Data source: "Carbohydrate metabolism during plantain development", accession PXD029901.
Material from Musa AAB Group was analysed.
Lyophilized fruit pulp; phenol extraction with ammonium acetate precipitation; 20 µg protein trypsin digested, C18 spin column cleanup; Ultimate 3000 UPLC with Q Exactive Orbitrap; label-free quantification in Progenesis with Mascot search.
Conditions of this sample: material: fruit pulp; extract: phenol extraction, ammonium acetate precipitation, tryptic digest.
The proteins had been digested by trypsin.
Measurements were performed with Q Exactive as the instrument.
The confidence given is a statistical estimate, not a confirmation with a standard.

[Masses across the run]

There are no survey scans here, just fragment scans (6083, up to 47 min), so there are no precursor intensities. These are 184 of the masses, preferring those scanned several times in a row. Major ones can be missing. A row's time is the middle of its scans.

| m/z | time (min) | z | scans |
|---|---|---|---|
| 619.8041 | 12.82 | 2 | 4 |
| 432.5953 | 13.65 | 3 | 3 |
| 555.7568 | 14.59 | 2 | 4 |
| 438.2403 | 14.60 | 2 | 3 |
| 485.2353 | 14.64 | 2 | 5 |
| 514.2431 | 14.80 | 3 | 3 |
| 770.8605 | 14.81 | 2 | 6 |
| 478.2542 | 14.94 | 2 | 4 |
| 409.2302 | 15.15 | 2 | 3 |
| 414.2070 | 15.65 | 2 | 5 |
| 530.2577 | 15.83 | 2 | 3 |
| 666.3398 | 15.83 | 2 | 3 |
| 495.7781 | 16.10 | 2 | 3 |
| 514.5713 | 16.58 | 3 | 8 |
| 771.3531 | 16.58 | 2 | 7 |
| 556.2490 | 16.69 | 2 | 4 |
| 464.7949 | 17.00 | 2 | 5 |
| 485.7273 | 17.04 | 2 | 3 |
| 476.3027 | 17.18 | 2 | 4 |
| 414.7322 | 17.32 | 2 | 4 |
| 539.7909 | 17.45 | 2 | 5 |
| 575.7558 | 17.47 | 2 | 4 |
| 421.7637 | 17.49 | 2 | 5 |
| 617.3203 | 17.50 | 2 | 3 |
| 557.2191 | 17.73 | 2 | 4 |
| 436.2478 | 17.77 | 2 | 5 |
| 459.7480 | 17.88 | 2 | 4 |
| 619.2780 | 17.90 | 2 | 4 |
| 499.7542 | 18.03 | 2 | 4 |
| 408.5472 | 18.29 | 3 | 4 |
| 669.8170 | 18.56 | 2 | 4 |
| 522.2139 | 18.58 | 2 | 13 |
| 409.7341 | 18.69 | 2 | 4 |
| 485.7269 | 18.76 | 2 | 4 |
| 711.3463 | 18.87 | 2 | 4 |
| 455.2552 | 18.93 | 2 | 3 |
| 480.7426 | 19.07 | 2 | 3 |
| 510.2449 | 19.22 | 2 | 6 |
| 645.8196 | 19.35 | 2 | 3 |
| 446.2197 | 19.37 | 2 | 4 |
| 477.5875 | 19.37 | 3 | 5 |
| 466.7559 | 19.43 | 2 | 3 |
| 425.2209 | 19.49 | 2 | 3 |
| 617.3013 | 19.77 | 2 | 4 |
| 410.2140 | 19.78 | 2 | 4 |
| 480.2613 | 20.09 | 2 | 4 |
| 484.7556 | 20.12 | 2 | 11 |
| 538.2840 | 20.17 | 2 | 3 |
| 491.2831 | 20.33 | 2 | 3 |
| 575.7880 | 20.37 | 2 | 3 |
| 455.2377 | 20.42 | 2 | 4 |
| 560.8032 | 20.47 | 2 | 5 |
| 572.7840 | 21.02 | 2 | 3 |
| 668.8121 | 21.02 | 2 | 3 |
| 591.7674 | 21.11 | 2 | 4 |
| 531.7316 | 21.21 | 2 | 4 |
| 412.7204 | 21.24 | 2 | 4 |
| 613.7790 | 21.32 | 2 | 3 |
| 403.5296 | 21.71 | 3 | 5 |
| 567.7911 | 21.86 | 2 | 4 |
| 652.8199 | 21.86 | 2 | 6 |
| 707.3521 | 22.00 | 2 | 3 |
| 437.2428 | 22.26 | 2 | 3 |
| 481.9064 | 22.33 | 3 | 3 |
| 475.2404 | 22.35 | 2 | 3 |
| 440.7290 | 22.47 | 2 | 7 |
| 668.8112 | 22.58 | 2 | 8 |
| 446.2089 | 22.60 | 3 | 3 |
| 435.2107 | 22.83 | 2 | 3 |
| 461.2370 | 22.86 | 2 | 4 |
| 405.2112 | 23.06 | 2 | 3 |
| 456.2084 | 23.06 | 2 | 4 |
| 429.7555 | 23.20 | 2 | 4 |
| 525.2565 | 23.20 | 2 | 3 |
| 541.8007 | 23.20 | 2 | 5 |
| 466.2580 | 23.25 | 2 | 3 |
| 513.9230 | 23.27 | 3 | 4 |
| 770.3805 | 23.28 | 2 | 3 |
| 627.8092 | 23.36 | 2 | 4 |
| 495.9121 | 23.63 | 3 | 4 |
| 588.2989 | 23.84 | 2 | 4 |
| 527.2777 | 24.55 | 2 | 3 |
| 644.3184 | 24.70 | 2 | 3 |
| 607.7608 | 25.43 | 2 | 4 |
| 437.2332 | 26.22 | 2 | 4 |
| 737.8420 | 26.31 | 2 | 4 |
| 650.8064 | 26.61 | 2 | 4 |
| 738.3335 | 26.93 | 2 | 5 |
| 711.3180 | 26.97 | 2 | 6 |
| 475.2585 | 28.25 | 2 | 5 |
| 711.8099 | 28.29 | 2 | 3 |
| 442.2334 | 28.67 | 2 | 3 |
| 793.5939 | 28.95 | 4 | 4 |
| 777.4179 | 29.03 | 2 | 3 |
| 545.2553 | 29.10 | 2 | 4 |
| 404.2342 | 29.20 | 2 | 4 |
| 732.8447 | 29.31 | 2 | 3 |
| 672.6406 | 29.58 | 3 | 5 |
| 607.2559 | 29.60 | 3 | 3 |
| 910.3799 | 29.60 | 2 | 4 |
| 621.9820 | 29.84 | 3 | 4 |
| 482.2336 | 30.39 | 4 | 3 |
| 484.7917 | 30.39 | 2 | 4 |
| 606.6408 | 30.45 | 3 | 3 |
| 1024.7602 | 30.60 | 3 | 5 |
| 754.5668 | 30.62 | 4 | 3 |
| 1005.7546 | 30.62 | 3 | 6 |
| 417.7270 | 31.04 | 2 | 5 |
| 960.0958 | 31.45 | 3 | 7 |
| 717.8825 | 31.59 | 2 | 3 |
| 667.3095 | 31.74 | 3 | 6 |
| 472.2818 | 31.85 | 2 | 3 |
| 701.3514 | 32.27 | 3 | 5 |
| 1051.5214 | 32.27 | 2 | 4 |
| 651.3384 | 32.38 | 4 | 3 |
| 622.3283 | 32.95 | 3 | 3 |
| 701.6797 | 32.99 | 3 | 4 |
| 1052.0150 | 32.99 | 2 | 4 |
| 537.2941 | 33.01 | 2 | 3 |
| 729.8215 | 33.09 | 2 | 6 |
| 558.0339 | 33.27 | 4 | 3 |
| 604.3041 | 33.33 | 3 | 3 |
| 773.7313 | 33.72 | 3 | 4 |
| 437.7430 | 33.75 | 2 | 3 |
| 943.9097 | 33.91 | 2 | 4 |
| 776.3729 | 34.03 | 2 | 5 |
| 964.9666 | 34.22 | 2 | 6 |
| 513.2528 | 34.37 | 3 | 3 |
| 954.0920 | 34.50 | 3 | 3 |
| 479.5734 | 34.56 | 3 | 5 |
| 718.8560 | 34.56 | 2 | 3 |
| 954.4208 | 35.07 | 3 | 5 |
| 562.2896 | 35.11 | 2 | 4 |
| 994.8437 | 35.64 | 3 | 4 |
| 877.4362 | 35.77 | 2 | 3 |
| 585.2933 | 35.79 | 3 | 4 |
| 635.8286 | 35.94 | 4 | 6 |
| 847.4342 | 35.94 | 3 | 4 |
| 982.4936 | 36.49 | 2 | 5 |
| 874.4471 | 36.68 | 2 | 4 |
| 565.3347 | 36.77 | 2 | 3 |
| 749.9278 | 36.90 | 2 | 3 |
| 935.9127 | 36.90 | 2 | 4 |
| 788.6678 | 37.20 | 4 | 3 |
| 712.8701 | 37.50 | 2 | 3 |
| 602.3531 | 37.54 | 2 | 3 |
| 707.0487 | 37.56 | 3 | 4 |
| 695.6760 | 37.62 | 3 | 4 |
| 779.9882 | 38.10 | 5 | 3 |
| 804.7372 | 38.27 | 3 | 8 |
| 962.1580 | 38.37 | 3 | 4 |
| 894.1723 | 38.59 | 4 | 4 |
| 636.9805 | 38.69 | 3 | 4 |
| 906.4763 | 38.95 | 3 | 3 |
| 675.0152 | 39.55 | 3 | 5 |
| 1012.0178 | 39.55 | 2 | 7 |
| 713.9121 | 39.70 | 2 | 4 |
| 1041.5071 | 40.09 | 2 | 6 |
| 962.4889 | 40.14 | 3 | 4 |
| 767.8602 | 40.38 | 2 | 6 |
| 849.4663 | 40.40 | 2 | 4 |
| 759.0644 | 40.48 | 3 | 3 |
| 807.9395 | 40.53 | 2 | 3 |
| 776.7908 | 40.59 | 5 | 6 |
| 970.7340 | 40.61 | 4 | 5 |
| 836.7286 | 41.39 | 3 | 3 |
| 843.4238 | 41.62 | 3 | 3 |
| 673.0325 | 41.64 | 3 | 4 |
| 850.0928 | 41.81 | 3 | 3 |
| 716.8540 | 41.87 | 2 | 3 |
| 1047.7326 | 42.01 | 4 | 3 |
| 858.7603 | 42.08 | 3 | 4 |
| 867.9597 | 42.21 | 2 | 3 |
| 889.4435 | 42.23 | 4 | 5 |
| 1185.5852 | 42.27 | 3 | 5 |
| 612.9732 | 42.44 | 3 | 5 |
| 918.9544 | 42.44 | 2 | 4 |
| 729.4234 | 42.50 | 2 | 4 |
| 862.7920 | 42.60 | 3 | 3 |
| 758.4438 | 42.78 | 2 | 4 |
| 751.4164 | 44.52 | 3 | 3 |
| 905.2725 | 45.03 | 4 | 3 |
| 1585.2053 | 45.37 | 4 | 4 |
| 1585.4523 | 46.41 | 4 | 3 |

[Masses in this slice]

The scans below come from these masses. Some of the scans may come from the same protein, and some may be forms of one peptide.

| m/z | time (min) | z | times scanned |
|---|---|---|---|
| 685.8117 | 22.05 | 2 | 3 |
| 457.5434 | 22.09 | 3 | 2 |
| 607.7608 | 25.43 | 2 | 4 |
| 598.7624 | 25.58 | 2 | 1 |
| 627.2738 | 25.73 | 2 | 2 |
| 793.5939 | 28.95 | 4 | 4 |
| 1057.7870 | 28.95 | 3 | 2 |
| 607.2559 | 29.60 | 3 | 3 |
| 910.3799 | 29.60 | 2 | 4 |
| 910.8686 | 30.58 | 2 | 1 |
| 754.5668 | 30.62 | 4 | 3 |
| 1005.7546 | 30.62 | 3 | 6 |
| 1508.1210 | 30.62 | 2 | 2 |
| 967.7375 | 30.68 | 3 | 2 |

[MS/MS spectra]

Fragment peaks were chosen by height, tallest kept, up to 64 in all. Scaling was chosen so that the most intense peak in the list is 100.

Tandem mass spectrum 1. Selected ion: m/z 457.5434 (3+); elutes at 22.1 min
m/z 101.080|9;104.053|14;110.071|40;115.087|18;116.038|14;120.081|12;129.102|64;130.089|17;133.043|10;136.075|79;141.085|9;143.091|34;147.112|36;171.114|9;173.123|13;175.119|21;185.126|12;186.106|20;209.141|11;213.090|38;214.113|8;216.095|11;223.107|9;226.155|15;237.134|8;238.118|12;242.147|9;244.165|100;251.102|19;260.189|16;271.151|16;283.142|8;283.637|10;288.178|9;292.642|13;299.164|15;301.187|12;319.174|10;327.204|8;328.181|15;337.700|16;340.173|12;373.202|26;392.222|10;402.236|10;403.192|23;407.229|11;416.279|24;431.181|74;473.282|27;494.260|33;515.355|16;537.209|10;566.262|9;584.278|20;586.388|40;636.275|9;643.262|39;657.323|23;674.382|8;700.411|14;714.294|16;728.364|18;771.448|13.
Likeliest peptide: RNC(+57.02)PDAYSYPK
Certainty: confident
Fragment assignments:
ion	m/z
y(1)-H2O	129.102
y(1)-NH3	130.089
Imm-C(cam)	133.043
Imm-Y	136.075
y(1)	147.112
b(3)++	216.095
y(2)-H2O	226.155
y(2)	244.165
b(2)	271.151
y(3)	407.229
b(3)	431.181
y(4)	494.260
b(5)	643.262
y(5)	657.323
b(6)	714.294
y(6)	728.364

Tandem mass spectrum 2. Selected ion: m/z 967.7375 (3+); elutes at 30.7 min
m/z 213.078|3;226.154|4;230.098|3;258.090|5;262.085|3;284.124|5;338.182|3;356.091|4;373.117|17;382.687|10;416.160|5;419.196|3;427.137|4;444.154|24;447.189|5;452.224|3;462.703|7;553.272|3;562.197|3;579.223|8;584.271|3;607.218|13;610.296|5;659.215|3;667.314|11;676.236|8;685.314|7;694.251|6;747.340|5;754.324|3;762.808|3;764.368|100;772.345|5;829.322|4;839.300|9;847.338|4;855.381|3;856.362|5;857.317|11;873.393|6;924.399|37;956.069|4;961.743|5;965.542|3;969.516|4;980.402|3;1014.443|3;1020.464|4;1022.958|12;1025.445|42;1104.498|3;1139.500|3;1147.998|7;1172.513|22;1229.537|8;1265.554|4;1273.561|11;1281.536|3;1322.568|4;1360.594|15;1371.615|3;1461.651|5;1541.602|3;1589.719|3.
Likeliest peptide: C(+57.02)PDAYSYPKDDQTSTFTC(+57.02)PGGTNYR
Certainty: confident
Fragment assignments:
ion	m/z
int. PK	226.154
a(2)	230.098
b(2)	258.090
int. TC(+57.02)	262.085
int. PDA	284.124
y(2)	338.182
b(3)	373.117
y(7)++	382.687
a(4)	416.160
b(4)	444.154
int. PDAY	447.189
y(3)	452.224
y(8)++	462.703
y(4)	553.272
a(5)	579.223
int. PKDDQ	584.271
b(5)	607.218
y(5)	610.296
y(6)	667.314
b(6)-H2O	676.236
int. PKDDQT	685.314
b(6)	694.251
y(7)-NH3	747.340
b(13)-NH3++	762.808
y(7)	764.368
a(7)	829.322
b(7)-H2O	839.300
b(7)	857.317
y(8)	924.399
precursor-H2O+++	961.743
b(17)-H2O++	980.402
y(18)-NH3++	1014.443
y(18)++	1022.958
y(9)	1025.445
y(19)++	1104.498
y(20)-NH3++	1139.500
y(20)++	1147.998
y(10)	1172.513
y(21)++	1229.537
y(11)	1273.561
y(23)++	1322.568
y(12)	1360.594
y(13)	1461.651

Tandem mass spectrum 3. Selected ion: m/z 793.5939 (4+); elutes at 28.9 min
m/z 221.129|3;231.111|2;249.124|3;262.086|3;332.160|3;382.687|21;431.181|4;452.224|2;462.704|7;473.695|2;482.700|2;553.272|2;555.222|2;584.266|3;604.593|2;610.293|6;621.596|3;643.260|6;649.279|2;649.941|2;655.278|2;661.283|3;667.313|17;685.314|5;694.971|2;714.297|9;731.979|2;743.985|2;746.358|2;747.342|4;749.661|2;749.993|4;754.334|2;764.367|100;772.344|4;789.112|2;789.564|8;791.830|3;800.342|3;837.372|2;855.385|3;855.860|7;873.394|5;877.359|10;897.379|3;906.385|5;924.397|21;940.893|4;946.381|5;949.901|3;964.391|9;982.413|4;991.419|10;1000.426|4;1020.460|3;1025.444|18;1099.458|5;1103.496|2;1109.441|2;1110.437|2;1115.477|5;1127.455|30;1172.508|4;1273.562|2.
Relative to scan 2, this peptide measures about 270.16 Da heavier. Recurring here: that scan's y(6), y(7), y(7)++, y(8), y(8)++, y(9), y(10) and y(11). Moved by the same mass: scan 2's b(3) to 643.260 (b(5) here), b(4) to 714.297 (b(6) here), b(5) to 877.359 (b(7) here), b(6) to 964.391 (b(8) here), b(7) to 1127.455 (b(9) here).
Likeliest peptide: RNC(+57.02)PDAYSYPKDDQTSTFTC(+57.02)PGGTNYR
Certainty: confident
Fragment assignments:
ion	m/z
int. TF-CO	221.129
int. TF-H2O	231.111
int. TF	249.124
int. TC(+57.02)	262.086
y(7)++	382.687
b(3)	431.181
y(3)	452.224
y(8)++	462.704
b(8)-H2O++	473.695
b(8)++	482.700
y(4)	553.272
b(9)-H2O++	555.222
int. PKDDQ	584.266
b(15)+++	604.593
y(5)	610.293
b(5)	643.260
y(6)	667.313
int. PKDDQT	685.314
b(6)	714.297
y(7)-H2O	746.358
y(7)-NH3	747.342
b(19)+++	749.993
y(7)	764.367
b(13)++	791.830
b(14)++	855.860
b(7)	877.359
b(15)-H2O++	897.379
b(15)++	906.385
y(8)	924.397
b(16)-H2O++	940.893
b(8)-H2O	946.381
b(16)++	949.901
b(8)	964.391
b(17)-H2O++	991.419
b(17)++	1000.426
y(9)	1025.444
a(9)	1099.458
b(9)-H2O	1109.441
b(9)-NH3	1110.437
b(19)-H2O++	1115.477
b(9)	1127.455
y(10)	1172.508
y(11)	1273.562

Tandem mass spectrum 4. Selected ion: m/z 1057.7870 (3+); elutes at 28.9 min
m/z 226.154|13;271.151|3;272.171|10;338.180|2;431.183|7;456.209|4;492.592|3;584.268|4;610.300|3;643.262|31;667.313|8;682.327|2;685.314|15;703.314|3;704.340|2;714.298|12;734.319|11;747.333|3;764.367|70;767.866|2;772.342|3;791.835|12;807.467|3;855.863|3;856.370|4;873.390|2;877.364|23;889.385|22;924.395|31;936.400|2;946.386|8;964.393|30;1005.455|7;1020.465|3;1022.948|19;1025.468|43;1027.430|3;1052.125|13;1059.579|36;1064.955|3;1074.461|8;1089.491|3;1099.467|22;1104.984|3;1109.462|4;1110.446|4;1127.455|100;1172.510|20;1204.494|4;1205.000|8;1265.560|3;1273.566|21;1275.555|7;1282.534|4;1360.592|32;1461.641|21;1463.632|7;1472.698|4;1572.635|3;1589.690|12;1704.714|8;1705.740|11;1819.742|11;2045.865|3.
The same neutral mass as scan 3, at another charge and at about the same time. The peaks in common include that scan's b(13)++, b(14)++, y(5), y(6), y(7), y(8), y(10) and y(11).
Likeliest peptide: RNC(+57.02)PDAYSYPKDDQTSTFTC(+57.02)PGGTNYR
Certainty: confident
Fragment assignments:
ion	m/z
int. PK	226.154
b(2)	271.151
y(2)	338.180
b(3)	431.183
int. PKDD	456.209
int. PKDDQ	584.268
y(5)	610.300
b(5)	643.262
y(6)	667.313
int. PKDDQT	685.314
b(6)	714.298
b(12)++	734.319
y(7)-NH3	747.333
y(7)	764.367
b(13)++	791.835
b(14)++	855.863
b(14)++ M+1	856.370
b(7)	877.364
y(8)	924.395
a(8)	936.400
b(8)-H2O	946.386
b(8)	964.393
y(18)++	1022.948
precursor-NH3+++	1052.125
b(18)-H2O++	1064.955
a(9)	1099.467
b(9)-H2O	1109.462
b(9)-NH3	1110.446
b(9)	1127.455
y(10)	1172.510
b(20)++	1204.494
b(20)++ M+1	1205.000
y(11)	1273.566
y(12)	1360.592
y(13)	1461.641
y(14)	1589.690
y(15)	1704.714
y(16)	1819.742

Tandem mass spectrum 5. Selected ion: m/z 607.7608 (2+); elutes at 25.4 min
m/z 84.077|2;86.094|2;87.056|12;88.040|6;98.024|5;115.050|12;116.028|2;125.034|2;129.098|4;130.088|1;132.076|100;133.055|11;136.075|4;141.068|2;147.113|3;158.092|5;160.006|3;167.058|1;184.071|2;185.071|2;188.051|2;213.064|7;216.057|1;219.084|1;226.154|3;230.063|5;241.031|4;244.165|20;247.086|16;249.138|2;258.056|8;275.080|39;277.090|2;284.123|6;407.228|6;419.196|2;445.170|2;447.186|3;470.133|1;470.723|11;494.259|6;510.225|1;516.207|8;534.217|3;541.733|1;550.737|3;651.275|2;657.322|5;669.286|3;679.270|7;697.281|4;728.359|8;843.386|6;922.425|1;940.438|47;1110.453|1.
Compared with scan 1, the neutral mass is about 156.10 Da lighter. Shared peaks include scan 1's y(1), y(2), y(3), y(4), y(5) and y(6). Shifted by that mass: scan 1's b(3) to 275.080 (b(2) here).
Likeliest peptide: NC(+57.02)PDAYSYPK
Certainty: confident
Fragment assignments:
ion	m/z
a(1)	87.056
Imm-D	88.040
y(1)-NH3	130.088
Imm-Y	136.075
y(1)	147.113
y(2)-H2O	226.154
y(2)	244.165
a(2)	247.086
b(2)-NH3	258.056
b(2)	275.080
int. PDA	284.123
y(3)	407.228
int. PDAY	447.186
b(4)-NH3	470.133
y(8)++	470.723
y(4)	494.259
int. PDAYS	534.217
y(9)-H2O++	541.733
y(9)++	550.737
y(5)	657.322
int. PDAYSY	697.281
y(6)	728.359
y(7)	843.386
y(8)-H2O	922.425
y(8)	940.438

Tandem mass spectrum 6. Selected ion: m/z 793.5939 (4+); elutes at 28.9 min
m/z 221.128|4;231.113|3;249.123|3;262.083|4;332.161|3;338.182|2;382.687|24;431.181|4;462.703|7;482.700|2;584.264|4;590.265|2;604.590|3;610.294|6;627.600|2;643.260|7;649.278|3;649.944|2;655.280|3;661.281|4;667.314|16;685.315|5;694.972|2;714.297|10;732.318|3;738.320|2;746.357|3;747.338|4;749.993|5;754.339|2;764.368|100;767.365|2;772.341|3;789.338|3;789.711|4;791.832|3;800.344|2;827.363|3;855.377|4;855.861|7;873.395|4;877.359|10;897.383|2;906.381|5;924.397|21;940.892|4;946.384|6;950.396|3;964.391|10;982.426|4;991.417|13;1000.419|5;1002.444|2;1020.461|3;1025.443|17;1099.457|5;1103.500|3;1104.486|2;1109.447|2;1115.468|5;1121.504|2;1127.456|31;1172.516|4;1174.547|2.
The same precursor as scan 3 and at about the same time. Recurring here: scan 3's y(5), y(6), y(7), y(7)++, y(8), y(8)++, y(9) and y(10).
Likeliest peptide: RNC(+57.02)PDAYSYPKDDQTSTFTC(+57.02)PGGTNYR
Certainty: confident
Fragment assignments:
ion	m/z
int. TF-CO	221.128
int. TF-H2O	231.113
int. TF	249.123
int. TC(+57.02)	262.083
y(2)	338.182
y(7)++	382.687
b(3)	431.181
y(8)++	462.703
b(8)++	482.700
int. PKDDQ	584.264
b(15)+++	604.590
y(5)	610.294
b(5)	643.260
y(6)	667.314
int. PKDDQT	685.315
b(6)	714.297
y(7)-H2O	746.357
y(7)-NH3	747.338
b(19)+++	749.993
y(7)	764.368
precursor-NH3++++	789.338
b(13)++	791.832
b(14)++	855.861
b(7)	877.359
b(15)-H2O++	897.383
b(15)++	906.381
y(8)	924.397
b(16)-H2O++	940.892
b(8)-H2O	946.384
b(8)	964.391
b(17)-H2O++	991.417
b(17)++	1000.419
y(9)	1025.443
a(9)	1099.457
y(19)++	1104.486
b(9)-H2O	1109.447
b(19)-H2O++	1115.468
b(9)	1127.456
y(10)	1172.516

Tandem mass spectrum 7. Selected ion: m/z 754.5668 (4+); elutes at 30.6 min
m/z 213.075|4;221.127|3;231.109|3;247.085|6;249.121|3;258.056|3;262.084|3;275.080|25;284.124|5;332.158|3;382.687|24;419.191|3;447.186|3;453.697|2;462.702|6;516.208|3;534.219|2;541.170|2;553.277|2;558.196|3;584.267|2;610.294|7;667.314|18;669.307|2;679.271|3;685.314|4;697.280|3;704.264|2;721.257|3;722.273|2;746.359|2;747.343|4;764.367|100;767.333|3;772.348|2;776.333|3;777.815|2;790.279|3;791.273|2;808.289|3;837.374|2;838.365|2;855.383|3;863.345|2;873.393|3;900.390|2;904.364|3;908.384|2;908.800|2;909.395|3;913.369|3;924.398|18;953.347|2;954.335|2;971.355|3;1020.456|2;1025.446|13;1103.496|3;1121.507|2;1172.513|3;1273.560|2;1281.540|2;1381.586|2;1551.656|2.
Relative to scan 2, the neutral mass is about 114.05 Da heavier. The peaks in common include scan 2's y(6), y(7), y(7)++, y(8), y(8)++, y(9), y(10) and y(11). Moved by the same mass: that scan's b(4) to 558.196 (b(5) here), b(5) to 721.257 (b(6) here), b(6) to 808.289 (b(7) here), b(7) to 971.355 (b(8) here).
Likeliest peptide: NC(+57.02)PDAYSYPKDDQTSTFTC(+57.02)PGGTNYR
Certainty: confident
Fragment assignments:
ion	m/z
int. TF-CO	221.127
a(2)	247.085
int. TF	249.121
b(2)-NH3	258.056
int. TC(+57.02)	262.084
b(2)	275.080
int. PDA	284.124
y(7)++	382.687
int. PDAY	447.186
y(8)-H2O++	453.697
y(8)++	462.702
int. PDAYS	534.219
b(5)-NH3	541.170
y(4)	553.277
b(5)	558.196
int. PKDDQ	584.267
y(5)	610.294
y(6)	667.314
int. PKDDQT	685.314
int. PDAYSY	697.280
b(6)	721.257
y(7)-H2O	746.359
y(7)-NH3	747.343
y(7)	764.367
b(13)++	777.815
b(7)-H2O	790.279
b(7)-NH3	791.273
b(7)	808.289
b(15)-NH3++	863.345
b(16)-H2O++	913.369
y(8)	924.398
b(8)-H2O	953.347
b(8)-NH3	954.335
b(8)	971.355
y(9)	1025.446
y(10)	1172.513
y(11)	1273.560

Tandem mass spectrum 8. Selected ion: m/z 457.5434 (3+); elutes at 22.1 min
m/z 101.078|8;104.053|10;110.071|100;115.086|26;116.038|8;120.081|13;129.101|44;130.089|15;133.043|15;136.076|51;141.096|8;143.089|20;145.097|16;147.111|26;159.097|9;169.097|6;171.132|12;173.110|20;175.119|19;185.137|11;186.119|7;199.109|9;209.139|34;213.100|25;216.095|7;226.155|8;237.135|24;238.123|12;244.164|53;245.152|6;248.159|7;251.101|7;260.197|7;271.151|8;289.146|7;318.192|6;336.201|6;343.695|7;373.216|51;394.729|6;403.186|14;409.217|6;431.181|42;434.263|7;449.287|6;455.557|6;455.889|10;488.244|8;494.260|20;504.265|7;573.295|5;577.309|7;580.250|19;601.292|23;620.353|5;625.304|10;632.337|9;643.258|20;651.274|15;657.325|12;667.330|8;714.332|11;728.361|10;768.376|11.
Same precursor as scan 1 and at about the same time. Recurring here: scan 1's b(3), b(3)++, b(5), y(1), y(2), y(4), y(5) and y(6).
Likeliest peptide: RNC(+57.02)PDAYSYPK
Certainty: confident
Fragment assignments:
ion	m/z
y(1)-H2O	129.101
Imm-C(cam)	133.043
Imm-Y	136.076
y(1)	147.111
b(3)++	216.095
y(2)-H2O	226.155
y(2)	244.164
b(2)	271.151
a(3)	403.186
b(3)	431.181
y(4)	494.260
b(5)	643.258
y(5)	657.325
y(6)	728.361

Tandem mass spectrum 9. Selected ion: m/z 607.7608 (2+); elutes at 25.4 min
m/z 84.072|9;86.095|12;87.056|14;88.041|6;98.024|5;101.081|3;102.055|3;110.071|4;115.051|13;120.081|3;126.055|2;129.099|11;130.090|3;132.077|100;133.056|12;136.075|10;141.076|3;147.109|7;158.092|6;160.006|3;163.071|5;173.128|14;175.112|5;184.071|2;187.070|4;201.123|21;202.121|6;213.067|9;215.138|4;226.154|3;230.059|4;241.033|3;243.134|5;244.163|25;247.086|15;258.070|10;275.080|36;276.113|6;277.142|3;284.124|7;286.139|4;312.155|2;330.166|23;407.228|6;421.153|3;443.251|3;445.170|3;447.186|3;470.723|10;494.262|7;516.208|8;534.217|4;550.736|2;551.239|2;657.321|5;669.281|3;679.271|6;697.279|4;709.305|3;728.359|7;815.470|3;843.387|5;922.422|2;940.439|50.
Same precursor as scan 5 and at about the same time. Shared peaks include that scan's y(3), y(4), y(5), y(6), y(7), y(8), y(8)++ and y(9)++.
Likeliest peptide: NC(+57.02)PDAYSYPK
Certainty: confident
Fragment assignments:
ion	m/z
a(1)	87.056
Imm-Y	136.075
y(2)-H2O	226.154
y(2)	244.163
a(2)	247.086
b(2)	275.080
int. PDA	284.124
y(3)	407.228
int. PDAY	447.186
y(8)++	470.723
y(4)	494.262
int. PDAYS	534.217
y(9)++	550.736
y(9)++ M+1	551.239
y(5)	657.321
int. PDAYSY	697.279
y(6)	728.359
y(7)	843.387
y(8)-H2O	922.422
y(8)	940.439

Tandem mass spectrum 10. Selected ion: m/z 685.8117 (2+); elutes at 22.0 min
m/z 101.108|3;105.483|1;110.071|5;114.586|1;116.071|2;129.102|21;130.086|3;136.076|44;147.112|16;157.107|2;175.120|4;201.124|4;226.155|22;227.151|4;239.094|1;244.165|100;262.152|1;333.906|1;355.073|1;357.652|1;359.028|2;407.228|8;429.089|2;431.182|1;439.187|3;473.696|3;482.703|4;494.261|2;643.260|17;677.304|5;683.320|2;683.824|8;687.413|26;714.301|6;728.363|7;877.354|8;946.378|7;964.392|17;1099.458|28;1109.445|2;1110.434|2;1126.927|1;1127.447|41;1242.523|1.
The same neutral mass as scan 1, at another charge and at about the same time. The peaks in common include that scan's b(3), b(5), b(6), y(1), y(2), y(3), y(4) and y(6).
Likeliest peptide: RNC(+57.02)PDAYSYPK
Certainty: confident
Fragment assignments:
ion	m/z
Imm-K	101.108
y(1)-H2O	129.102
y(1)-NH3	130.086
Imm-Y	136.076
y(1)	147.112
y(2)-H2O	226.155
y(2)	244.165
b(6)++	357.652
y(3)	407.228
b(3)	431.182
b(7)++	439.187
b(8)-H2O++	473.696
b(8)++	482.703
y(4)	494.261
b(5)	643.260
precursor-NH3++	677.304
b(6)	714.301
y(6)	728.363
b(7)	877.354
b(8)-H2O	946.378
b(8)	964.392
a(9)	1099.458
b(9)-H2O	1109.445
b(9)-NH3	1110.434
b(9)	1127.447

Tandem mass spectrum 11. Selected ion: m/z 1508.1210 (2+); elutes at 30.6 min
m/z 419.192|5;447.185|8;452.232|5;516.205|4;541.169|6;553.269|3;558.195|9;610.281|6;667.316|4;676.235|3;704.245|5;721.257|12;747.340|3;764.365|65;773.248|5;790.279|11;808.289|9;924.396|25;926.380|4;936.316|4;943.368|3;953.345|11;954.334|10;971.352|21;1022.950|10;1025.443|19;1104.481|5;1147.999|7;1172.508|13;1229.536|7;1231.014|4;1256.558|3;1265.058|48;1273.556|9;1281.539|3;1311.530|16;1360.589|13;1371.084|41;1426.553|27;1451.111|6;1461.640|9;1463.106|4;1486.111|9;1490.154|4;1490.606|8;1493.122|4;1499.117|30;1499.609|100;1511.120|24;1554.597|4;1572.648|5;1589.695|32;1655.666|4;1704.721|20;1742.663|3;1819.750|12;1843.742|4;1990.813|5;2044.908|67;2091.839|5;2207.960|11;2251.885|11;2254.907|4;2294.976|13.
Same neutral mass as scan 7, in a different charge state and at about the same time. The peaks in common include that scan's b(8), y(4), y(6), y(7), y(8), y(9), y(10) and y(11).
Likeliest peptide: NC(+57.02)PDAYSYPKDDQTSTFTC(+57.02)PGGTNYR
Certainty: probable
Fragment assignments:
ion	m/z
int. PDAY	447.185
b(5)-NH3	541.169
y(4)	553.269
b(5)	558.195
y(6)	667.316
b(6)	721.257
y(7)-NH3	747.340
y(7)	764.365
b(7)-H2O	790.279
b(7)	808.289
y(8)	924.396
b(8)-H2O	953.345
b(8)-NH3	954.334
b(8)	971.352
y(18)++	1022.950
y(9)	1025.443
y(19)++	1104.481
y(20)++	1147.999
y(10)	1172.508
y(21)++	1229.536
y(22)++	1265.058
y(11)	1273.556
b(11)	1311.530
y(12)	1360.589
y(24)++	1371.084
b(12)	1426.553
y(25)++	1451.111
y(13)	1461.640
precursor-H2O++	1499.117
precursor-NH3++	1499.609
b(13)	1554.597
y(14)-NH3	1572.648
y(14)	1589.695
b(14)	1655.666
y(15)	1704.721
y(16)	1819.750
b(16)	1843.742
b(17)	1990.813
y(18)	2044.908
b(18)	2091.839
y(19)	2207.960
b(19)	2251.885
y(20)	2294.976

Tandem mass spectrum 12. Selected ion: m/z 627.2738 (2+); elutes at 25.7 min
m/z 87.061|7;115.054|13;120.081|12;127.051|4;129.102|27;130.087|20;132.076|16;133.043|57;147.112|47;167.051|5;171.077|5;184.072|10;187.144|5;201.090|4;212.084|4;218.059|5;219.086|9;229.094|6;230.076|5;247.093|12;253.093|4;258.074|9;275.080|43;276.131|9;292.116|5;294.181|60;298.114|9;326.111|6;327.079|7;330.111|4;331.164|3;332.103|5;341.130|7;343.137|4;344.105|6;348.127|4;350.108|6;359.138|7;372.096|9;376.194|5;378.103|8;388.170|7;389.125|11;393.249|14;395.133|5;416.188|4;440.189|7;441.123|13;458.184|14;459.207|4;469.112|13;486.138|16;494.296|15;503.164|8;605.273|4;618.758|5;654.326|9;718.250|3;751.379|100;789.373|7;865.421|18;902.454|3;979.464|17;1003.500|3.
Likeliest peptide: GGC(+57.02)NNPC(+57.02)TVFK
Certainty: confident
Fragment assignments:
ion	m/z
Imm-F	120.081
y(1)-H2O	129.102
y(1)-NH3	130.087
Imm-C(cam)	133.043
y(1)	147.112
int. GC(+57.02)	218.059
int. NN	229.094
b(3)	275.080
y(2)	294.181
int. GC(+57.02)N	332.103
int. PC(+57.02)T	359.138
b(4)-NH3	372.096
y(6)++	376.194
b(4)	389.125
y(3)	393.249
b(5)-NH3	486.138
y(4)	494.296
b(5)	503.164
int. PC(+57.02)TVF	605.273
precursor-NH3++	618.758
y(5)	654.326
y(6)	751.379
y(7)	865.421
y(8)	979.464

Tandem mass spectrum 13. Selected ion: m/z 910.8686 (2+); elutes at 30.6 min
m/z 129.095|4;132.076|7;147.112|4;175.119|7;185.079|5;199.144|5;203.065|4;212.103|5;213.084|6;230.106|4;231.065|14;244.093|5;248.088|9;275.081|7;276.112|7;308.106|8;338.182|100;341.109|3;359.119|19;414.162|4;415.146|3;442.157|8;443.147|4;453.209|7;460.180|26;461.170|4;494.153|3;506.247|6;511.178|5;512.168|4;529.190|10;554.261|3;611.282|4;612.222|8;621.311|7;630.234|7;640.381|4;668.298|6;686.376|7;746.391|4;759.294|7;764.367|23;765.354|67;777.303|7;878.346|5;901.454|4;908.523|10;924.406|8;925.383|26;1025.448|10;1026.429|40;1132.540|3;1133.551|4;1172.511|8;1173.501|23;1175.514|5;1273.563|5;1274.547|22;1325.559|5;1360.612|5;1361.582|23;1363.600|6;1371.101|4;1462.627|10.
Likeliest peptide: DDQTSTFTC(+57.02)PGGTN(+0.98)YR
Certainty: probable
Fragment assignments:
ion	m/z
y(1)	175.119
a(2)	203.065
int. PGG	212.103
int. DQ	244.093
y(2)	338.182
b(3)-H2O	341.109
b(3)	359.119
b(4)-H2O	442.157
y(3)	453.209
b(5)-H2O	529.190
y(4)	554.261
y(5)	611.282
b(6)-H2O	630.234
y(6)	668.298
y(7)	765.354
b(7)-H2O	777.303
b(8)-H2O	878.346
y(8)	925.383
y(9)	1026.429
y(10)	1173.501
y(11)	1274.547
y(12)	1361.582
y(13)	1462.627

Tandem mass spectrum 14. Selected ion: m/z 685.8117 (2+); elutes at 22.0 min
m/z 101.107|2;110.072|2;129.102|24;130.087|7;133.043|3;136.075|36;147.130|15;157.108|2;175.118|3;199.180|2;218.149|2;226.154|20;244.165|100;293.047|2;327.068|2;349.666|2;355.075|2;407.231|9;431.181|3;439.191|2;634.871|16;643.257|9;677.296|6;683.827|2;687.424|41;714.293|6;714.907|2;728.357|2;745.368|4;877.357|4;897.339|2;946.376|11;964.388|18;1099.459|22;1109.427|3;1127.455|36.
The same precursor as scan 10 and at about the same time. Recurring here: that scan's b(5), b(6), b(7), b(8), b(9), y(2), y(3) and y(6).
Likeliest peptide: RNC(+57.02)PDAYSYPK
Certainty: confident
Fragment assignments:
ion	m/z
Imm-K	101.107
y(1)-H2O	129.102
y(1)-NH3	130.087
Imm-C(cam)	133.043
Imm-Y	136.075
y(2)-H2O	226.154
y(2)	244.165
y(3)	407.231
b(3)	431.181
b(5)	643.257
precursor-NH3++	677.296
b(6)	714.293
y(6)	728.357
b(7)	877.357
b(8)-H2O	946.376
b(8)	964.388
a(9)	1099.459
b(9)-H2O	1109.427
b(9)	1127.455

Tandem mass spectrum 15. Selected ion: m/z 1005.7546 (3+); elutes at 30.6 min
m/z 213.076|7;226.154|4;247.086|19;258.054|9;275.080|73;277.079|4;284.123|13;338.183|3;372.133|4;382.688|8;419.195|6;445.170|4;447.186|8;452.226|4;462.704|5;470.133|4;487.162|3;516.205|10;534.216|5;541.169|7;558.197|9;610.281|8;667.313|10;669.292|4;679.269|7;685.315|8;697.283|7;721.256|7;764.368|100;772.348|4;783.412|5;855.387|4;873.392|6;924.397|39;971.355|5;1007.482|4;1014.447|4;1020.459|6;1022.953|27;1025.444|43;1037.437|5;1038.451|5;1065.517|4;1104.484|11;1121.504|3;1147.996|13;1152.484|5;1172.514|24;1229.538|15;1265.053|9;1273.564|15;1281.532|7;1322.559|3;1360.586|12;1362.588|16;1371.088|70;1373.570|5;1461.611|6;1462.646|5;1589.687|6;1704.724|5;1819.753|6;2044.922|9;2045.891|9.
The same neutral mass as scan 7, in a different charge state and at about the same time. Recurring here: scan 7's y(6), y(7), y(7)++, y(8), y(8)++, y(9), y(10) and y(11).
Likeliest peptide: NC(+57.02)PDAYSYPKDDQTSTFTC(+57.02)PGGTNYR
Certainty: confident
Fragment assignments:
ion	m/z
int. PK	226.154
a(2)	247.086
b(2)-NH3	258.054
b(2)	275.080
int. PDA	284.123
y(2)	338.183
b(3)	372.133
y(7)++	382.688
int. PDAY	447.186
y(3)	452.226
y(8)++	462.704
b(4)-NH3	470.133
b(4)	487.162
int. PDAYS	534.216
b(5)-NH3	541.169
b(5)	558.197
y(6)	667.313
int. PKDDQT	685.315
int. PDAYSY	697.283
b(6)	721.256
y(7)	764.368
y(8)	924.397
b(8)	971.355
y(18)-NH3++	1014.447
y(18)++	1022.953
y(9)	1025.444
b(18)-H2O++	1037.437
y(19)++	1104.484
y(20)++	1147.996
y(10)	1172.514
y(21)++	1229.538
y(22)++	1265.053
y(11)	1273.564
y(23)++	1322.559
y(12)	1360.586
y(24)-NH3++	1362.588
y(24)++	1371.088
y(14)	1589.687
y(15)	1704.724
y(16)	1819.753

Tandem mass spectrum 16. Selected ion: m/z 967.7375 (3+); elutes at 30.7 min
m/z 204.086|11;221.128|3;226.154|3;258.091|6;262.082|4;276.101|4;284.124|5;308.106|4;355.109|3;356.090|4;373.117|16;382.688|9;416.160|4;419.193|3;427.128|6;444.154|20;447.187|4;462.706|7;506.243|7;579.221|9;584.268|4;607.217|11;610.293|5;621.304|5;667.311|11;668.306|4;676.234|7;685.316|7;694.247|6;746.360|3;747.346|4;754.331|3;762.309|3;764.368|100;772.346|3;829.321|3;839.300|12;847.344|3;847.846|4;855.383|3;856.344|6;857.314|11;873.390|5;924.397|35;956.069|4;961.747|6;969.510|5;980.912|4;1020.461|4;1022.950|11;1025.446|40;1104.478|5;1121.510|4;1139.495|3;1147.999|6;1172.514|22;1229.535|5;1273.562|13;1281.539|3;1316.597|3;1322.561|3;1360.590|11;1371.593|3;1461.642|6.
The same precursor as scan 2 and at about the same time. Shared peaks include that scan's y(11), y(12), y(13), y(18)++, y(19)++, y(20)++, y(21)++ and y(23)++.
Likeliest peptide: C(+57.02)PDAYSYPKDDQTSTFTC(+57.02)PGGTNYR
Certainty: confident
Fragment assignments:
ion	m/z
int. PK	226.154
b(2)	258.091
int. PDA	284.124
b(3)-H2O	355.109
b(3)	373.117
y(7)++	382.688
a(4)	416.160
b(4)	444.154
int. PDAY	447.187
y(8)++	462.706
a(5)	579.221
int. PKDDQ	584.268
b(5)	607.217
y(5)	610.293
y(6)	667.311
b(6)-H2O	676.234
int. PKDDQT	685.316
b(6)	694.247
y(7)-H2O	746.360
y(7)-NH3	747.346
b(13)-H2O++	762.309
y(7)	764.368
a(7)	829.321
b(7)-H2O	839.300
b(15)-H2O++	856.344
b(7)	857.314
y(8)	924.397
y(18)++	1022.950
y(9)	1025.446
y(19)++	1104.478
y(20)-NH3++	1139.495
y(20)++	1147.999
y(10)	1172.514
y(21)++	1229.535
y(11)	1273.562
y(23)++	1322.561
y(12)	1360.590
y(13)	1461.642

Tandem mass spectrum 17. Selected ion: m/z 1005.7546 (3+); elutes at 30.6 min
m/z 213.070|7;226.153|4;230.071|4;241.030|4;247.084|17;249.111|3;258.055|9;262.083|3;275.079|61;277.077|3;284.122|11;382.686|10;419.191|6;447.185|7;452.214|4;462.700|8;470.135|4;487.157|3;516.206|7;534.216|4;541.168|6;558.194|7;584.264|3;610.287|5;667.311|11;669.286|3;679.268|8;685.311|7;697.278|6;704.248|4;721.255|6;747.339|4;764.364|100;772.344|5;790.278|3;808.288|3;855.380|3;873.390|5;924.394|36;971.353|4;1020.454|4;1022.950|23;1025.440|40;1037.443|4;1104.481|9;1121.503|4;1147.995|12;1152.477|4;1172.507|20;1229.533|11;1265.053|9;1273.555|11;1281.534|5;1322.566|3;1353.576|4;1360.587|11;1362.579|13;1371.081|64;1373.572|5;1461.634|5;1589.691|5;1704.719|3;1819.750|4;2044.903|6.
Same precursor as scan 15 and at about the same time. The peaks in common include that scan's y(16), y(18)++, y(19)++, y(20)++, y(21)++, y(22)++, y(23)++ and y(24)++.
Likeliest peptide: NC(+57.02)PDAYSYPKDDQTSTFTC(+57.02)PGGTNYR
Certainty: confident
Fragment assignments:
ion	m/z
int. PK	226.153
a(2)	247.084
b(2)-NH3	258.055
int. TC(+57.02)	262.083
b(2)	275.079
int. PDA	284.122
y(7)++	382.686
int. PDAY	447.185
y(8)++	462.700
b(4)-NH3	470.135
b(4)	487.157
int. PDAYS	534.216
b(5)-NH3	541.168
b(5)	558.194
int. PKDDQ	584.264
y(5)	610.287
y(6)	667.311
int. PKDDQT	685.311
int. PDAYSY	697.278
b(6)	721.255
y(7)-NH3	747.339
y(7)	764.364
b(7)-H2O	790.278
b(7)	808.288
y(8)	924.394
b(8)	971.353
y(18)++	1022.950
y(9)	1025.440
y(19)++	1104.481
y(20)++	1147.995
y(10)	1172.507
y(21)++	1229.533
y(22)++	1265.053
y(11)	1273.555
y(23)++	1322.566
y(12)	1360.587
y(24)-NH3++	1362.579
y(24)++	1371.081
y(13)	1461.634
y(14)	1589.691
y(15)	1704.719
y(16)	1819.750
y(18)	2044.903

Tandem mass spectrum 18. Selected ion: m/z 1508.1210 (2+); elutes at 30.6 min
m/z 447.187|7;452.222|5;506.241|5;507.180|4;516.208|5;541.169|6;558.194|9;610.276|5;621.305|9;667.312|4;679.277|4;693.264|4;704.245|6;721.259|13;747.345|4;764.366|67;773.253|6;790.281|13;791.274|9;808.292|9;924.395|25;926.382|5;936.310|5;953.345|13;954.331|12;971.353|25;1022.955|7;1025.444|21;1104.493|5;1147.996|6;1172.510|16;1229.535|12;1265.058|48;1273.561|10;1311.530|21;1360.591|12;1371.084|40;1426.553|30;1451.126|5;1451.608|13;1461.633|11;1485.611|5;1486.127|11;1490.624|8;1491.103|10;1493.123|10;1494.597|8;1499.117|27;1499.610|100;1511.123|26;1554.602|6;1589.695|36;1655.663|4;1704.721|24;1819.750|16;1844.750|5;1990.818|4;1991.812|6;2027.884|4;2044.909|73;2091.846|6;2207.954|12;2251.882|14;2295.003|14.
Same precursor as scan 11 and at about the same time. Shared peaks include scan 11's y(18)++, y(19), y(19)++, y(20), y(20)++, y(21)++, y(22)++ and y(24)++.
Likeliest peptide: NC(+57.02)PDAYSYPKDDQTSTFTC(+57.02)PGGTNYR
Certainty: probable
Fragment assignments:
ion	m/z
int. PDAY	447.187
y(3)	452.222
b(5)-NH3	541.169
b(5)	558.194
y(6)	667.312
a(6)	693.264
b(6)	721.259
y(7)-NH3	747.345
y(7)	764.366
b(7)-H2O	790.281
b(7)-NH3	791.274
b(7)	808.292
y(8)	924.395
b(8)-H2O	953.345
b(8)-NH3	954.331
b(8)	971.353
y(18)++	1022.955
y(9)	1025.444
y(19)++	1104.493
y(20)++	1147.996
y(10)	1172.510
y(21)++	1229.535
y(22)++	1265.058
y(11)	1273.561
b(11)	1311.530
y(12)	1360.591
y(24)++	1371.084
b(12)	1426.553
y(13)	1461.633
precursor-H2O++	1499.117
precursor-NH3++	1499.610
b(13)	1554.602
y(14)	1589.695
b(14)	1655.663
y(15)	1704.721
y(16)	1819.750
b(17)	1990.818
b(17) M+1	1991.812
y(18)-NH3	2027.884
y(18)	2044.909
b(18)	2091.846
y(19)	2207.954
b(19)	2251.882
y(20)	2295.003

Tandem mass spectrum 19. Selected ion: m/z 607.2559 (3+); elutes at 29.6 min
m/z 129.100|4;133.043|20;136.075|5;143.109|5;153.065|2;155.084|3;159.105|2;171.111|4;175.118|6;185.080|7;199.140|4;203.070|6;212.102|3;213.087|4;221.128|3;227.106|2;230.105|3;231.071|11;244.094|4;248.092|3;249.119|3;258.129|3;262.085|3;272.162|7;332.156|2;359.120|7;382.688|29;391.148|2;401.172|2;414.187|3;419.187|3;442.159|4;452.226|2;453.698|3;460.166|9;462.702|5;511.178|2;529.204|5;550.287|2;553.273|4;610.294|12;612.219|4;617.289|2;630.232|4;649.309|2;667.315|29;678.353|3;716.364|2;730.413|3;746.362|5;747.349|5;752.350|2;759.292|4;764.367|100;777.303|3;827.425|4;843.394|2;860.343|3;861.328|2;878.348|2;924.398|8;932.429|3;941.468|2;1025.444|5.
Relative to scan 13, this peptide measures about 0.98 Da lighter. Recurring here: that scan's b(3) and y(1). Moved by the same mass: scan 13's y(3) to 452.226, y(4) to 553.273, y(5) to 610.294, y(6) to 667.315, y(7) to 764.367.
Likeliest peptide: DDQTSTFTC(+57.02)PGGTNYR
Certainty: confident
Fragment assignments:
ion	m/z
Imm-C(cam)	133.043
Imm-Y	136.075
y(1)	175.118
int. PGG	212.102
int. DQ	244.094
int. TC(+57.02)	262.085
b(3)	359.120
y(7)++	382.688
b(4)-H2O	442.159
y(3)	452.226
y(8)-H2O++	453.698
b(4)	460.166
y(8)++	462.702
y(4)	553.273
y(5)	610.294
b(6)-H2O	630.232
y(6)-H2O	649.309
y(6)	667.315
y(7)-H2O	746.362
y(7)-NH3	747.349
y(7)	764.367
b(7)-H2O	777.303
b(8)-H2O	878.348
y(8)	924.398
y(9)	1025.444

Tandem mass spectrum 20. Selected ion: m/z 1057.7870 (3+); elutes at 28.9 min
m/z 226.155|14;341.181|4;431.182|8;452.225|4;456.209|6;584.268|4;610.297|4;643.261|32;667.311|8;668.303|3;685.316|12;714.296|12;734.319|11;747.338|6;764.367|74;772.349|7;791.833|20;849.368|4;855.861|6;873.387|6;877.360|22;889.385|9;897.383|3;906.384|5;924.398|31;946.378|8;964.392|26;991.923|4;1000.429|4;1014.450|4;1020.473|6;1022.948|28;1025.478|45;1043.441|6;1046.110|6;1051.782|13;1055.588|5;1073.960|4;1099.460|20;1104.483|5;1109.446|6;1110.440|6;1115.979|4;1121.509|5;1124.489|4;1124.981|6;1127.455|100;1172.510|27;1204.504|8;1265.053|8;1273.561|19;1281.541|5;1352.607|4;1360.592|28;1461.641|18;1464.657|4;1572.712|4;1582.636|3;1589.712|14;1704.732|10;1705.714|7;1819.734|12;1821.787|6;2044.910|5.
Same precursor as scan 4 and at about the same time. The peaks in common include that scan's y(10), y(11), y(12), y(13), y(14), y(15), y(16) and y(18)++.
Likeliest peptide: RNC(+57.02)PDAYSYPKDDQTSTFTC(+57.02)PGGTNYR
Certainty: confident
Fragment assignments:
ion	m/z
int. PK	226.155
int. PKD	341.181
b(3)	431.182
y(3)	452.225
int. PKDD	456.209
int. PKDDQ	584.268
y(5)	610.297
b(5)	643.261
y(6)	667.311
int. PKDDQT	685.316
b(6)	714.296
b(12)++	734.319
y(7)-NH3	747.338
y(7)	764.367
b(13)++	791.833
a(7)	849.368
b(14)++	855.861
b(7)	877.360
b(15)-H2O++	897.383
b(15)++	906.384
y(8)	924.398
b(8)-H2O	946.378
b(8)	964.392
b(17)-NH3++	991.923
b(17)++	1000.429
y(18)-NH3++	1014.450
y(18)++	1022.948
precursor-H2O+++	1051.782
b(18)++	1073.960
a(9)	1099.460
y(19)++	1104.483
b(9)-H2O	1109.446
b(9)-NH3	1110.440
b(19)-NH3++	1115.979
b(19)++	1124.489
b(9)	1127.455
y(10)	1172.510
b(20)++	1204.504
y(22)++	1265.053
y(11)	1273.561
b(22)++	1281.541
b(11)	1352.607
y(12)	1360.592
y(13)	1461.641
y(14)	1589.712
y(15)	1704.732
y(16)	1819.734
y(18)	2044.910

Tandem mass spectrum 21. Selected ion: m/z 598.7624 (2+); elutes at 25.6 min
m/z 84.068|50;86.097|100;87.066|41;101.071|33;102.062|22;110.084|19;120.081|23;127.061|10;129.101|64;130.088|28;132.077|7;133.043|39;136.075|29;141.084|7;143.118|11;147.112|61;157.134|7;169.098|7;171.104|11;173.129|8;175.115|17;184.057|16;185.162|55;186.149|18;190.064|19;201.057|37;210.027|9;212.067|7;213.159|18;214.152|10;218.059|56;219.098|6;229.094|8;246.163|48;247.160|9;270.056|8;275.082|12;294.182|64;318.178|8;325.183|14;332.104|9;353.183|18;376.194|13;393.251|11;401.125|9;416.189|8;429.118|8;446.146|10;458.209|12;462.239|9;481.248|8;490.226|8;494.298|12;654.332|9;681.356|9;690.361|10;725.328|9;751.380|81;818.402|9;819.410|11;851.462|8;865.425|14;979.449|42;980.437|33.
Against scan 12, the neutral mass is about 57.02 Da lighter. Shared peaks include scan 12's y(1), y(2), y(3), y(4), y(5), y(6), y(6)++ and y(7). Shifted by that mass: scan 12's b(3) to 218.059 (b(2) here), b(4) to 332.104 (b(3) here), b(5) to 446.146 (b(4) here).
Likeliest peptide: GC(+57.02)NNPC(+57.02)TVFK
Certainty: confident
Fragment assignments:
ion	m/z
Imm-F	120.081
y(1)-H2O	129.101
y(1)-NH3	130.088
Imm-C(cam)	133.043
y(1)	147.112
a(2)	190.064
b(2)	218.059
y(2)	294.182
b(3)	332.104
y(6)++	376.194
y(3)	393.251
b(4)-NH3	429.118
b(4)	446.146
int. PC(+57.02)TV	458.209
y(4)	494.298
y(5)	654.332
y(6)	751.380
y(7)	865.425

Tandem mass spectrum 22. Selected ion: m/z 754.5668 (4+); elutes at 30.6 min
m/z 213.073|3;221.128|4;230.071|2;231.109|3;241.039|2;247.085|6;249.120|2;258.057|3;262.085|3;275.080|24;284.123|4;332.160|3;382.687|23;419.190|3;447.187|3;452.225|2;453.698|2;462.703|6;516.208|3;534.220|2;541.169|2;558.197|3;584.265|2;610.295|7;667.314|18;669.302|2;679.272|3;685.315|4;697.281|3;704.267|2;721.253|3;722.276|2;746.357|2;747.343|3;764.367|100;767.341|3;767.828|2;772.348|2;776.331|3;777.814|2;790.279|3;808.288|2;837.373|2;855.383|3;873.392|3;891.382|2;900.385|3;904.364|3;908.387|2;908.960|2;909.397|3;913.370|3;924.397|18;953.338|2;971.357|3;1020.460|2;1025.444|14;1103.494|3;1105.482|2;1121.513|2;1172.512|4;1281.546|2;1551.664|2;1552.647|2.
Same precursor as scan 7 and at about the same time. Recurring here: that scan's y(5), y(6), y(7), y(7)++, y(8), y(8)++, y(9) and y(10).
Likeliest peptide: NC(+57.02)PDAYSYPKDDQTSTFTC(+57.02)PGGTNYR
Certainty: confident
Fragment assignments:
ion	m/z
int. TF-CO	221.128
a(2)	247.085
int. TF	249.120
b(2)-NH3	258.057
int. TC(+57.02)	262.085
b(2)	275.080
int. PDA	284.123
y(7)++	382.687
int. PDAY	447.187
y(3)	452.225
y(8)-H2O++	453.698
y(8)++	462.703
int. PDAYS	534.220
b(5)-NH3	541.169
b(5)	558.197
int. PKDDQ	584.265
y(5)	610.295
y(6)	667.314
int. PKDDQT	685.315
int. PDAYSY	697.281
b(6)	721.253
y(7)-H2O	746.357
y(7)-NH3	747.343
y(7)	764.367
b(13)++	777.814
b(7)-H2O	790.279
b(7)	808.288
b(16)-H2O++	913.370
y(8)	924.397
b(8)-H2O	953.338
b(8)	971.357
y(9)	1025.444
y(10)	1172.512

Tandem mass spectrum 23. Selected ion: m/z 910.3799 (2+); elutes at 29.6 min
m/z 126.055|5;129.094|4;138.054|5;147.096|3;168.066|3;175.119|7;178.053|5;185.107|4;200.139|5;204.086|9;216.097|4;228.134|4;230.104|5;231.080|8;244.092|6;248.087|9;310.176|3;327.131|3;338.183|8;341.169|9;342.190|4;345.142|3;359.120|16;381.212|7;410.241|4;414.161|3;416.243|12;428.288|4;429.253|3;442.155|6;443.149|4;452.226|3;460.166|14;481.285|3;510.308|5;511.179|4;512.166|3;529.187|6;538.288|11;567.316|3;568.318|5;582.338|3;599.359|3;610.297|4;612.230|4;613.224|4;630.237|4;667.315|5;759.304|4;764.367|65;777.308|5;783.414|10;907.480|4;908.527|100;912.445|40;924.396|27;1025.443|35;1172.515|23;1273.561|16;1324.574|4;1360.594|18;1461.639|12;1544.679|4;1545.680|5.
The same neutral mass as scan 19, in a different charge state and at about the same time. The peaks in common include scan 19's b(4), y(1), y(3), y(5), y(6), y(7), y(8) and y(9).
Likeliest peptide: DDQTSTFTC(+57.02)PGGTNYR
Certainty: confident
Fragment assignments:
ion	m/z
y(1)	175.119
int. TN	216.097
int. DQ	244.092
int. DQT-H2O	327.131
y(2)	338.183
int. DQT	345.142
b(3)	359.120
b(4)-H2O	442.155
y(3)	452.226
b(4)	460.166
b(5)-H2O	529.187
y(5)	610.297
b(6)-H2O	630.237
y(6)	667.315
y(7)	764.367
b(7)-H2O	777.308
y(8)	924.396
y(9)	1025.443
y(10)	1172.515
y(11)	1273.561
y(12)	1360.594
y(13)	1461.639

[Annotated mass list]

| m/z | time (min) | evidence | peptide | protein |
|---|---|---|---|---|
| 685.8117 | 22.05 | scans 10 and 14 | RNC(+57.02)PDAYSYPK | (wild Malaysian banana) hypothetical protein (A0A804JN51) |
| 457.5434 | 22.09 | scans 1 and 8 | RNC(+57.02)PDAYSYPK | (wild Malaysian banana) hypothetical protein (A0A804JN51) |
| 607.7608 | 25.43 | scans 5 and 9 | NC(+57.02)PDAYSYPK | (wild Malaysian banana) hypothetical protein (A0A804JN51) |
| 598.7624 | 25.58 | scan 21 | GC(+57.02)NNPC(+57.02)TVFK | (wild Malaysian banana) hypothetical protein (A0A804JN51) |
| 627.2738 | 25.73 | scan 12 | GGC(+57.02)NNPC(+57.02)TVFK | (wild Malaysian banana) hypothetical protein (A0A804JN51) |
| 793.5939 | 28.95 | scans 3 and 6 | RNC(+57.02)PDAYSYPKDDQTSTFTC(+57.02)PGGTNYR | (wild Malaysian banana) hypothetical protein (A0A804JN51) |
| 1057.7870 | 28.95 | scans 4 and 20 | RNC(+57.02)PDAYSYPKDDQTSTFTC(+57.02)PGGTNYR | (wild Malaysian banana) hypothetical protein (A0A804JN51) |
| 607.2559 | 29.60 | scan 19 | DDQTSTFTC(+57.02)PGGTNYR | (wild Malaysian banana) hypothetical protein (A0A804JN51) |
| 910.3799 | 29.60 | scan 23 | DDQTSTFTC(+57.02)PGGTNYR | (wild Malaysian banana) hypothetical protein (A0A804JN51) |
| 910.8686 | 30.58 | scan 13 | DDQTSTFTC(+57.02)PGGTN(+0.98)YR | (wild Malaysian banana) hypothetical protein (A0A804JN51) |
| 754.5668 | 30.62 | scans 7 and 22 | NC(+57.02)PDAYSYPKDDQTSTFTC(+57.02)PGGTNYR | (wild Malaysian banana) hypothetical protein (A0A804JN51) |
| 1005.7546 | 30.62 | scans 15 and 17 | NC(+57.02)PDAYSYPKDDQTSTFTC(+57.02)PGGTNYR | (wild Malaysian banana) hypothetical protein (A0A804JN51) |
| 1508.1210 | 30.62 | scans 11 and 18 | NC(+57.02)PDAYSYPKDDQTSTFTC(+57.02)PGGTNYR | (wild Malaysian banana) hypothetical protein (A0A804JN51) |
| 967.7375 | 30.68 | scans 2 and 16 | C(+57.02)PDAYSYPKDDQTSTFTC(+57.02)PGGTNYR | (wild Malaysian banana) hypothetical protein (A0A804JN51) |

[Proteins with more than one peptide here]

- Scans 1, 2, 3, 4, 5, 6, 7, 8, 9, 10, 11, 12, 13, 14, 15, 16, 17, 18, 19, 20, 21, 22 and 23: 8 peptides of (wild Malaysian banana) hypothetical protein (GSMUA_179380.1, A0A804JN51, Musa acuminata). These scans cover residues 163-173 and 195-221 of its 226 residues.